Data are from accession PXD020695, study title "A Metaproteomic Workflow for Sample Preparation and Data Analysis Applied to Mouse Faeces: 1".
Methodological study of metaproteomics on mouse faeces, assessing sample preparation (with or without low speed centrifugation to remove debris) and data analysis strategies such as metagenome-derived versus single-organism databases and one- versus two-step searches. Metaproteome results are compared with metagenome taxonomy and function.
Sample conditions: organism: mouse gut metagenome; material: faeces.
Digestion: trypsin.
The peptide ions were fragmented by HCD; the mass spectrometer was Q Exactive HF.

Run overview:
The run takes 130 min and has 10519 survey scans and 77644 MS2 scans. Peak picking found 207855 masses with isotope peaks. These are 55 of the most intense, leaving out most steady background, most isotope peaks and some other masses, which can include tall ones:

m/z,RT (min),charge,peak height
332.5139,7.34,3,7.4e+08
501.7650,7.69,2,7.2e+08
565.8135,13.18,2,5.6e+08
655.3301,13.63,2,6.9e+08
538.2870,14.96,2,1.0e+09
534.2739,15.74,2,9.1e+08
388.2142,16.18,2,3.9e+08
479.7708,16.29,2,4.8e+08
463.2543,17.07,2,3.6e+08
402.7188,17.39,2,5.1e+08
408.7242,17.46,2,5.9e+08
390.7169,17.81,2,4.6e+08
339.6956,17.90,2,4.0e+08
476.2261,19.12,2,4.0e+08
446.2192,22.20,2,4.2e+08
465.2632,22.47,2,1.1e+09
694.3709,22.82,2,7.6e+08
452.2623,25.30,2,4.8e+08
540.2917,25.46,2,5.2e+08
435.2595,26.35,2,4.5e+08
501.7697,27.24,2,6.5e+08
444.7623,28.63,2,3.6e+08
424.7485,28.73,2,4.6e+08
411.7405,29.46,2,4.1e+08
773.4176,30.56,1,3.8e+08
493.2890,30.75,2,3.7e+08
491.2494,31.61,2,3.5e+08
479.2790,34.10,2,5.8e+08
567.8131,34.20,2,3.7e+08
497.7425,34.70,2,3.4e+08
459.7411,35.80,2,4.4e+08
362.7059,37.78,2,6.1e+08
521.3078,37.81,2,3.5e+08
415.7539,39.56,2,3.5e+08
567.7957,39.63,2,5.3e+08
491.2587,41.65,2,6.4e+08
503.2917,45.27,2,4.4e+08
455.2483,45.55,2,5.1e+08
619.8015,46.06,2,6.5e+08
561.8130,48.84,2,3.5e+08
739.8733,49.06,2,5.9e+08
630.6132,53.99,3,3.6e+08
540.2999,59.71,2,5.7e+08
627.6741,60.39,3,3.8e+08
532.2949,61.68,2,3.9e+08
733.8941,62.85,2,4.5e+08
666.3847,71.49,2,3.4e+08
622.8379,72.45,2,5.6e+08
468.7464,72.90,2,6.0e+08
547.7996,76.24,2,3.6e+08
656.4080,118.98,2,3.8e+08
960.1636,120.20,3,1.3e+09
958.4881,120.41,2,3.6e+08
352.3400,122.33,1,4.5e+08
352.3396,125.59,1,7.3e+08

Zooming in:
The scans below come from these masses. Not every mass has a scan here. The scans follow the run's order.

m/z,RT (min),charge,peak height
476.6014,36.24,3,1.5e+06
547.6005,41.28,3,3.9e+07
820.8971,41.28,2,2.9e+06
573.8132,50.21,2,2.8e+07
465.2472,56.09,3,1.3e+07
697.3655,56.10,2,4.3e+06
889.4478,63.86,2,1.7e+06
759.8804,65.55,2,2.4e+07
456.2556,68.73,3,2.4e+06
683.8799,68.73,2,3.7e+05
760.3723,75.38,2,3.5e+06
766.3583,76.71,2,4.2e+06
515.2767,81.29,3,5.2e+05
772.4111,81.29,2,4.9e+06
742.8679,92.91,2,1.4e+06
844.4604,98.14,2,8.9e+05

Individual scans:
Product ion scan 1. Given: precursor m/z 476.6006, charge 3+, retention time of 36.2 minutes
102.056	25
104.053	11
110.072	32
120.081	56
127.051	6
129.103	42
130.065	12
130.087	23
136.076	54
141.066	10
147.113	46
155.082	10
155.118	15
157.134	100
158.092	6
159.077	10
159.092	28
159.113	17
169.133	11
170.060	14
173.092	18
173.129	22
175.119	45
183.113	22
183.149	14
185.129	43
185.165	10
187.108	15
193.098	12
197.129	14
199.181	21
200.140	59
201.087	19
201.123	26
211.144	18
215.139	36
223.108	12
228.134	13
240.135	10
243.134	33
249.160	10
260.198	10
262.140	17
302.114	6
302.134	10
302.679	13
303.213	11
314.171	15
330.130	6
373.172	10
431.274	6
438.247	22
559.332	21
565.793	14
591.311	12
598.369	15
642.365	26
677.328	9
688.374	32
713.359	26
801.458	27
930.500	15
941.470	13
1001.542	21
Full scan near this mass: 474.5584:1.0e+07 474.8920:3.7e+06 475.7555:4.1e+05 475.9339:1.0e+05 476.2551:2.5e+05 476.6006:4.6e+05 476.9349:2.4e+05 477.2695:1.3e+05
Marked peaks:
- 175.119: y1 +R
- 303.213: y2 +K
- 431.274: y3 +Q
- 559.332: y4 +Q
- 688.374: y5 +E
- 801.458: y6 +L
- 930.500: y7 +E
- 1001.542: y8 +A
- 565.793: y9^2 +E
- 185.129: b2 +AL
- 158.092: y1-NH3
- 157.134: a2
- 314.171: internal-IEA
- 330.130: internal-EAE
- 102.056: imm E
Peptide: ALIEAELEQQKR [99%]

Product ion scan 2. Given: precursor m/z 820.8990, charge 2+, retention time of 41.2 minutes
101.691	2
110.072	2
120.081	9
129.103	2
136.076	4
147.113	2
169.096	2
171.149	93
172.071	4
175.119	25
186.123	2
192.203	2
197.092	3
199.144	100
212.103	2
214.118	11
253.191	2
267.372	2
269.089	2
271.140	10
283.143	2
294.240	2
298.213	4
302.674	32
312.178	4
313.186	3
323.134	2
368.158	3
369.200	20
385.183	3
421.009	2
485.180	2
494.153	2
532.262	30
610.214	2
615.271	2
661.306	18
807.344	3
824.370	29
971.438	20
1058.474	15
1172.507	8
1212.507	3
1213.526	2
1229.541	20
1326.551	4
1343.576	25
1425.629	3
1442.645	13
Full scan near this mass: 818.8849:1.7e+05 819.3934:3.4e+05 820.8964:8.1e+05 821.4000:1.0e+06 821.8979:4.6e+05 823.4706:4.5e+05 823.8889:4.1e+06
Marked peaks:
- 175.119: y1 +R
- 312.178: y2 +H
- 369.200: y3 +G
- 532.262: y4 +Y
- 661.306: y5 +E
- 824.370: y6 +Y
- 971.438: y7 +F
- 1058.474: y8 +S
- 1172.507: y9 +N
- 1229.541: y10 +G
- 615.271: y10^2
- 1343.576: y11 +N
- 1442.645: y12 +V
- 199.144: b2 +VV
- 298.213: b3 +V
- 807.344: y6-NH3
- 1212.507: y10-NH3
- 1326.551: y11-NH3
- 1425.629: y12-NH3
- 171.149: a2
- 172.071: internal-NG
- 186.123: internal-VN-CO
- 214.118: internal-VN
- 271.140: internal-VNG
- 313.186: internal-VVN
- 385.183: internal-VNGN
- 110.072: imm H
- 120.081: imm F
- 136.076: imm Y
Peptide: VVVNGNSFYEYGHR [99%]

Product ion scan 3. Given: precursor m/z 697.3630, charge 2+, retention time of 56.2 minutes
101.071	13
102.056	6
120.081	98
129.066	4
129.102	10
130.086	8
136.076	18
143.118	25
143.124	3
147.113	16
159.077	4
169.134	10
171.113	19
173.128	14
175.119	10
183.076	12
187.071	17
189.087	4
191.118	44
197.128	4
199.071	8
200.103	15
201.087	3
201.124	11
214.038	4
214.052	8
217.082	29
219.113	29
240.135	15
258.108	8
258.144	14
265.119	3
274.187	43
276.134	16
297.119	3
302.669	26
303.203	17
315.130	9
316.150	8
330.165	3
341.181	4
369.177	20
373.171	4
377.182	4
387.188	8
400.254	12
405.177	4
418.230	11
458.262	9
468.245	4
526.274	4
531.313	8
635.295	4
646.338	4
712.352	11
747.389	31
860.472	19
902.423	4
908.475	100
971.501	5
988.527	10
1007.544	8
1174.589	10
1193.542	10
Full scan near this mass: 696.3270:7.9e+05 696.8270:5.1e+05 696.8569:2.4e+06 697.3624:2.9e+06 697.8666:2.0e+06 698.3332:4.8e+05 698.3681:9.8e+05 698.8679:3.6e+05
Marked peaks:
- 147.113: y1 +K
- 303.203: y3 +GV
- 418.230: y4 +D
- 531.313: y5 +I
- 646.338: y6 +D
- 747.389: y7 +T
- 860.472: y8 +I
- 988.527: y9 +Q
- 1174.589: y11 +GE
- 219.113: b2 +FA
- 276.134: b3 +G
- 405.177: b4 +E
- 129.102: y1-H2O
- 130.086: y1-NH3
- 971.501: y9-NH3
- 191.118: a2
- 377.182: a4
- 258.108: internal-AGE
- 297.119: internal-GEQ-H2O
- 315.130: internal-GEQ
- 330.165: internal-ITD
- 101.071: imm Q
- 102.056: imm E
- 120.081: imm F
Peptide: FAGEQITDIDGVK isolated at M+1 [90%]

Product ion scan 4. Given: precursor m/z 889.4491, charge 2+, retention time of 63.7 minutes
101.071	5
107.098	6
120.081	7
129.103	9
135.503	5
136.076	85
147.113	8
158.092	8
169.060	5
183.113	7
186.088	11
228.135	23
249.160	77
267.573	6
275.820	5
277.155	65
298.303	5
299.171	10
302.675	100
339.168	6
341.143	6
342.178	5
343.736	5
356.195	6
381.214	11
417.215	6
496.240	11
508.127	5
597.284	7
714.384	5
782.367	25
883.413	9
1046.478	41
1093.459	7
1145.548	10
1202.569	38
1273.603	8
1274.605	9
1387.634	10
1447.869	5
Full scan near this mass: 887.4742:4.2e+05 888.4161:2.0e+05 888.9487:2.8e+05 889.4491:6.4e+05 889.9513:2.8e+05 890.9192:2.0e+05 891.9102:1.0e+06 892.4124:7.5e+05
Marked peaks:
- 147.113: y1 +K
- 381.214: y3 +YA
- 496.240: y4 +D
- 597.284: y5 +T
- 782.367: y7 +GQ
- 883.413: y8 +T
- 1046.478: y9 +Y
- 1145.548: y10 +V
- 1202.569: y11 +G
- 1273.603: y12 +A
- 277.155: b2 +LY
- 129.103: y1-H2O
- 714.384: b7-NH3
- 249.160: a2
- 158.092: internal-NA-CO
- 186.088: internal-NA
- 228.135: internal-LN
- 299.171: internal-LNA
- 342.178: internal-NAGV
- 356.195: internal-LNAG
- 101.071: imm Q
- 136.076: imm Y
- 1274.605: y12 M+1
Peptide: LYLNAGVYTGQTDYAK isolated at M+1 [99%]

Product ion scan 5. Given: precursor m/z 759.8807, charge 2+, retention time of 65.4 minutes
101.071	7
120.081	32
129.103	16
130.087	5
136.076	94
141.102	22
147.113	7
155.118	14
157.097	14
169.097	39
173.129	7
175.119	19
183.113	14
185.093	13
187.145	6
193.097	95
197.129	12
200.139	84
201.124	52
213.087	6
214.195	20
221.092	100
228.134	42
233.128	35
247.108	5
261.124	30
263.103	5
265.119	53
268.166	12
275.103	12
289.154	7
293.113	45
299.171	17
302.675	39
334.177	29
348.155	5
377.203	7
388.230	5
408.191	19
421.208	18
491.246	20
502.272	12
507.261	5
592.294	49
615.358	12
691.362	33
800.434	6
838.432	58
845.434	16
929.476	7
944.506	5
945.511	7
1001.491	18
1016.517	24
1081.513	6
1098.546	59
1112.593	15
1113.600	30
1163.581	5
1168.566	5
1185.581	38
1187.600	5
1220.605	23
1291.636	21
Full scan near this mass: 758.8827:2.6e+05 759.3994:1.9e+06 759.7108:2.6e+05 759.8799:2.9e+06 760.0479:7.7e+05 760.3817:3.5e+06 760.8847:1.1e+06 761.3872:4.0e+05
Marked peaks:
- 147.113: y1 +K
- 377.203: y3 +TE
- 491.246: y4 +N
- 592.294: y5 +T
- 691.362: y6 +V
- 838.432: y7 +F
- 1001.491: y8 +Y
- 1098.546: y9 +P
- 1185.581: y10 +S
- 221.092: b2 +GY
- 334.177: b3 +I
- 421.208: b4 +S
- 129.103: y1-H2O
- 130.087: y1-NH3
- 1081.513: y9-NH3
- 193.097: a2
- 157.097: internal-SP-CO
- 173.129: internal-IS-CO
- 183.113: internal-IS-H2O
- 185.093: internal-SP
- 201.124: internal-IS
- 233.128: internal-PY-CO
- 261.124: internal-PY
- 348.155: internal-SPY
- 408.191: internal-PYF
- 507.261: internal-PYFV
- 120.081: imm F
- 136.076: imm Y
Peptide: GYISPYFVTNTEK [99%]

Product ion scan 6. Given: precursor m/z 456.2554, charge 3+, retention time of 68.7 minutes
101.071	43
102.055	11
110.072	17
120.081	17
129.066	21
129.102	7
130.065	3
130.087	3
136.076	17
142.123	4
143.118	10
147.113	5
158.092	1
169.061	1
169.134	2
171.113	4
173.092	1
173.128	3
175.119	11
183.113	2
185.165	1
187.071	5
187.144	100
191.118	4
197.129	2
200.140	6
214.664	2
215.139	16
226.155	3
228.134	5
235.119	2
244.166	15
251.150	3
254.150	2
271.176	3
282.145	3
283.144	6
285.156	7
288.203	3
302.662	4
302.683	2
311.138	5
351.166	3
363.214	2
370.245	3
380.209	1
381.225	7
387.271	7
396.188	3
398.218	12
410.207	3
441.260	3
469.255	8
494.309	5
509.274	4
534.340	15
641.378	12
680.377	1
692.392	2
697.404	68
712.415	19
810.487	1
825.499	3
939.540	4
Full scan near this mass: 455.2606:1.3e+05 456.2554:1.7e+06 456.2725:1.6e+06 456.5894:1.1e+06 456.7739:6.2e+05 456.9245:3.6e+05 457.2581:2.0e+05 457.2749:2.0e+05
Marked peaks:
- 147.113: y1 +K
- 244.166: y2 +P
- 381.225: y3 +H
- 191.118: y3^2
- 494.309: y4 +L
- 641.378: y5 +F
- 712.415: y6 +A
- 825.499: y7 +I
- 939.540: y8 +N
- 129.066: b2 +GA
- 129.102: y1-H2O
- 130.087: y1-NH3
- 226.155: y2-H2O
- 363.214: y3-H2O
- 410.207: b5-H2O
- 101.071: a2
- 285.156: internal-GLN
- 398.218: internal-FLH
- 469.255: internal-AFLH
- 102.055: imm E
- 110.072: imm H
- 120.081: imm F
Peptide: GAEGLNIAFLHPK [99%]

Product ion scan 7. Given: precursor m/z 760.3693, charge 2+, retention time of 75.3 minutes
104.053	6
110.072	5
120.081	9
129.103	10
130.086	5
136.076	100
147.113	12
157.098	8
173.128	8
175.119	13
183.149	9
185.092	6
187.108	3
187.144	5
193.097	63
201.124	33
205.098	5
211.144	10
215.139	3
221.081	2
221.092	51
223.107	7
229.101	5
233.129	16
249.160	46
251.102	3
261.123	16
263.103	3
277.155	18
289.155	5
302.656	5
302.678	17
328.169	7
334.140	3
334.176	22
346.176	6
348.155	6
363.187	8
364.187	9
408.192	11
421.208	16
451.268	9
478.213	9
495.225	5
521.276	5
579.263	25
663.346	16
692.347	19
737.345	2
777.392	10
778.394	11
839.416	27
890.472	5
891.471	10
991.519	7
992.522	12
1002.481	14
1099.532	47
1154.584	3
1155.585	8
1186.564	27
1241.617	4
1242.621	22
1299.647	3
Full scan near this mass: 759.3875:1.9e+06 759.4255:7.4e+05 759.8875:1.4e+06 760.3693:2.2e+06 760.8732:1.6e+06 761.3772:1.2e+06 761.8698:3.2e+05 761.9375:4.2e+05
Relative to scan 5, this peptide measures about 0.98 Da heavier. Recurring here: scan 5's b2, b3, b4 and y1. Shifted by that mass: scan 5's y6 to 692.347, y7 to 839.416, y8 to 1002.481, y9 to 1099.532, y10 to 1186.564.
Marked peaks:
- 147.113: y1 +K
- 692.347: y6
- 839.416: y7 +F
- 1002.481: y8 +Y
- 1099.532: y9 +P
- 1186.564: y10 +S
- 1299.647: y11 +I
- 221.092: b2 +GY
- 334.176: b3 +I
- 421.208: b4 +S
- 129.103: y1-H2O
- 130.086: y1-NH3
- 193.097: a2
- 157.098: internal-SP-CO
- 173.128: internal-IS-CO
- 185.092: internal-SP
- 201.124: internal-IS
- 233.129: internal-PY-CO
- 249.160: internal-YI-CO
- 261.123: internal-PY
- 277.155: internal-YI
- 346.176: internal-YIS-H2O
- 348.155: internal-SPY
- 364.187: internal-YIS
- 408.192: internal-PYF
- 495.225: internal-SPYF
- 120.081: imm F
- 136.076: imm Y
Peptide: GYISPYFVTN[Deamidated]TEK [90%]

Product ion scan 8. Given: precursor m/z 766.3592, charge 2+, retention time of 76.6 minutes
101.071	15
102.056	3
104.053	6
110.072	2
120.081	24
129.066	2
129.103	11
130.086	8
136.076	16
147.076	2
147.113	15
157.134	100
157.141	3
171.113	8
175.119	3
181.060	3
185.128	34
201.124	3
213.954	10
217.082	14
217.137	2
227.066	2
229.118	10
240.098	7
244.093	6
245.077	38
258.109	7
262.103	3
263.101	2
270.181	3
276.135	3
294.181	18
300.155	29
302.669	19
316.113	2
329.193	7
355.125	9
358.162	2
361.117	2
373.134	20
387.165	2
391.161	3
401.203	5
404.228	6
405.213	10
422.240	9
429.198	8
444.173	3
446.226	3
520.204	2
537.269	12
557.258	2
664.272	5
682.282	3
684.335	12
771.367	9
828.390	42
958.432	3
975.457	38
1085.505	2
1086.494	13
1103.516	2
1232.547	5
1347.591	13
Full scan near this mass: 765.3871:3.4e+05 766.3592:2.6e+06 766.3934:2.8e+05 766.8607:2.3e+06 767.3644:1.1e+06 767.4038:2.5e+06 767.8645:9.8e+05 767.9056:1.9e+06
Marked peaks:
- 147.113: y1 +K
- 294.181: y2 +F
- 422.240: y3 +Q
- 537.269: y4 +D
- 684.335: y5 +F
- 771.367: y6 +S
- 828.390: y7 +G
- 975.457: y8 +F
- 1103.516: y9 +Q
- 1347.591: y11 +DE
- 185.128: b2 +AI
- 300.155: b3 +D
- 429.198: b4 +E
- 557.258: b5 +Q
- 129.103: y1-H2O
- 130.086: y1-NH3
- 404.228: y3-H2O
- 405.213: y3-NH3
- 958.432: y8-NH3
- 1085.505: y9-H2O
- 1086.494: y9-NH3
- 157.134: a2
- 401.203: a4
- 201.124: internal-ID-CO
- 217.082: internal-DE-CO
- 227.066: internal-DE-H2O
- 229.118: internal-ID
- 240.098: internal-EQ-H2O
- 244.093: internal-DQ
- 245.077: internal-DE
- 258.109: internal-EQ
- 263.101: internal-FD
- 276.135: internal-QF
- 355.125: internal-DEQ-H2O
- 358.162: internal-IDE
- 373.134: internal-DEQ
- 391.161: internal-FDQ
- 520.204: internal-DEQF
- 101.071: imm Q
- 102.056: imm E
- 120.081: imm F
Peptide: AIDEQFGSFDQFK [75%]

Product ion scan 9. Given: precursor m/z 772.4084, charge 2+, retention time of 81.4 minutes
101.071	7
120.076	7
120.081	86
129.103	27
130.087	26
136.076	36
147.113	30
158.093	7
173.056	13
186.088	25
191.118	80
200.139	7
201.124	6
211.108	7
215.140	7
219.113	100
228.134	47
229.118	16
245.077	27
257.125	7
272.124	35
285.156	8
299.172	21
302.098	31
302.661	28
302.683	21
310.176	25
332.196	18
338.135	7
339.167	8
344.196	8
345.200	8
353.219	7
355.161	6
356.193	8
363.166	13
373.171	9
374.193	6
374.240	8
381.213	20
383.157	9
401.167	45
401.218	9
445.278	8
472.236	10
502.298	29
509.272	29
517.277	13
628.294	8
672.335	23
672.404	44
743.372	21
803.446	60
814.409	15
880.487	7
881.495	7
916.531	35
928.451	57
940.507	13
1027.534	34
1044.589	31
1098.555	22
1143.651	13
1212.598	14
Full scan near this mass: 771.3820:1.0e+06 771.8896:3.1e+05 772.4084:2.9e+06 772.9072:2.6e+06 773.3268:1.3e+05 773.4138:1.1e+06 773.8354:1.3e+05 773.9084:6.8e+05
Marked peaks:
- 147.113: y1 +K
- 310.176: y2 +Y
- 381.213: y3 +A
- 509.272: y4 +Q
- 672.335: y5 +Y
- 743.372: y6 +A
- 814.409: y7 +A
- 928.451: y8 +N
- 1098.555: y10 +AV
- 1212.598: y11 +N
- 219.113: b2 +AF
- 332.196: b3 +L
- 517.277: b5 +NA
- 129.103: y1-H2O
- 130.087: y1-NH3
- 191.118: a2
- 158.093: internal-NA-CO
- 186.088: internal-NA
- 200.139: internal-LN-CO
- 228.134: internal-LN
- 257.125: internal-NAA
- 285.156: internal-NAV
- 299.172: internal-LNA
- 356.193: internal-AVNA
- 363.166: internal-AYQ
- 101.071: imm Q
- 120.081: imm F
- 136.076: imm Y
Peptide: AFLNAVNAAYQAYK [90%]

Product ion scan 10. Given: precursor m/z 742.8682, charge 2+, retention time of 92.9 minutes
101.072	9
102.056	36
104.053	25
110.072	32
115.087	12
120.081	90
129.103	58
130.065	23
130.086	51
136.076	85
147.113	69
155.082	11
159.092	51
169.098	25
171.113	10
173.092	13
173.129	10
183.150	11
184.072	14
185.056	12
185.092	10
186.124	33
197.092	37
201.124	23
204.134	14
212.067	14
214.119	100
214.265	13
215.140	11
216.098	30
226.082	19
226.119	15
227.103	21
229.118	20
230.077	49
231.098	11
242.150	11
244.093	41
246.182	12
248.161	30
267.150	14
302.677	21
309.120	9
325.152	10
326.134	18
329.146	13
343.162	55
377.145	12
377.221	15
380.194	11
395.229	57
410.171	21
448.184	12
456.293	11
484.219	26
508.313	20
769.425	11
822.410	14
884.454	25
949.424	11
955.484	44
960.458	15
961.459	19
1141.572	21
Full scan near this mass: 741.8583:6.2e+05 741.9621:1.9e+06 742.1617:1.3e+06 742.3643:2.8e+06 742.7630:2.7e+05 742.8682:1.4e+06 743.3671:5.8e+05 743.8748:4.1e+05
Marked peaks:
- 147.113: y1 +K
- 248.161: y2 +T
- 395.229: y3 +F
- 508.313: y4 +I
- 769.425: y6 +NF
- 884.454: y7 +D
- 955.484: y8 +A
- 1141.572: y9 +W
- 214.119: b2 +VN
- 343.162: b3 +E
- 129.103: y1-H2O
- 130.086: y1-NH3
- 377.221: y3-H2O
- 197.092: b2-NH3
- 325.152: b3-H2O
- 326.134: b3-NH3
- 186.124: a2
- 216.098: internal-NE-CO
- 226.082: internal-NE-H2O
- 230.077: internal-DN
- 244.093: internal-NE
- 377.145: internal-DNF
- 448.184: internal-ADNF
- 102.056: imm E
- 120.081: imm F
- 159.092: imm W
Peptide: VNEWADNFIFTK isolated at M+1 [99%]

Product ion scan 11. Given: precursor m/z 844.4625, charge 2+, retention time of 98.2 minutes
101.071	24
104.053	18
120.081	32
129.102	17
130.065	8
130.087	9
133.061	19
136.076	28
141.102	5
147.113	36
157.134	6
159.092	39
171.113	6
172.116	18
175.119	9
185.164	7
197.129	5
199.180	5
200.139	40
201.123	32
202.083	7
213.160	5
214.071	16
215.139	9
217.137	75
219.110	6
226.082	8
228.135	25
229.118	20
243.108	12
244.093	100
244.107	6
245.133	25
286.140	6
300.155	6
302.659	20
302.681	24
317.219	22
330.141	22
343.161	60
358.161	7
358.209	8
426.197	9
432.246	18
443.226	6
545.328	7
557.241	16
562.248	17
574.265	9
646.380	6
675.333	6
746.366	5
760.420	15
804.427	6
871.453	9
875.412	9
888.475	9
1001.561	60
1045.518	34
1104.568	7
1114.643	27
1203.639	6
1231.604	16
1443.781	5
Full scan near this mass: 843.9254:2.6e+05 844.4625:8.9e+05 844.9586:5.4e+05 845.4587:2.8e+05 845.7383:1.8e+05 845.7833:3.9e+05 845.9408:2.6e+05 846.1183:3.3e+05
Marked peaks:
- 147.113: y1 +K
- 317.219: y3 +GL
- 432.246: y4 +D
- 545.328: y5 +I
- 646.380: y6 +T
- 760.420: y7 +N
- 888.475: y8 +Q
- 1001.561: y9 +L
- 1114.643: y10 +I
- 1443.781: y13 +SNQ
- 245.133: b2 +MI
- 574.265: b5 +SNQ
- 129.102: y1-H2O
- 130.087: y1-NH3
- 871.453: y8-NH3
- 557.241: b5-NH3
- 217.137: a2
- 286.140: internal-IDG
- 330.141: internal-SNQ
- 443.226: internal-ISNQ
- 101.071: imm Q
- 104.053: imm M
Peptide: MISNQILQNTIDGLK [99%]

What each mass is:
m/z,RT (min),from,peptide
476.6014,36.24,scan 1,ALIEAELEQQKR
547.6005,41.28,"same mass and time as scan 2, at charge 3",VVVNGNSFYEYGHR
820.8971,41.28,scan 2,VVVNGNSFYEYGHR
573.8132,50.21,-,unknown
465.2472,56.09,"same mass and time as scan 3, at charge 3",FAGEQITDIDGVK isolated at M+1
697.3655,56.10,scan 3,FAGEQITDIDGVK isolated at M+1
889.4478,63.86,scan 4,LYLNAGVYTGQTDYAK isolated at M+1
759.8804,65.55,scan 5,GYISPYFVTNTEK
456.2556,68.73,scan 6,GAEGLNIAFLHPK
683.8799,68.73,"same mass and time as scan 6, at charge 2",GAEGLNIAFLHPK
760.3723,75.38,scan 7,GYISPYFVTN[Deamidated]TEK
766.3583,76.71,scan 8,AIDEQFGSFDQFK (uncertain)
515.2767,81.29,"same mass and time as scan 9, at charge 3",AFLNAVNAAYQAYK
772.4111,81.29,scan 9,AFLNAVNAAYQAYK
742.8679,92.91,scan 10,VNEWADNFIFTK isolated at M+1
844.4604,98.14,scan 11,MISNQILQNTIDGLK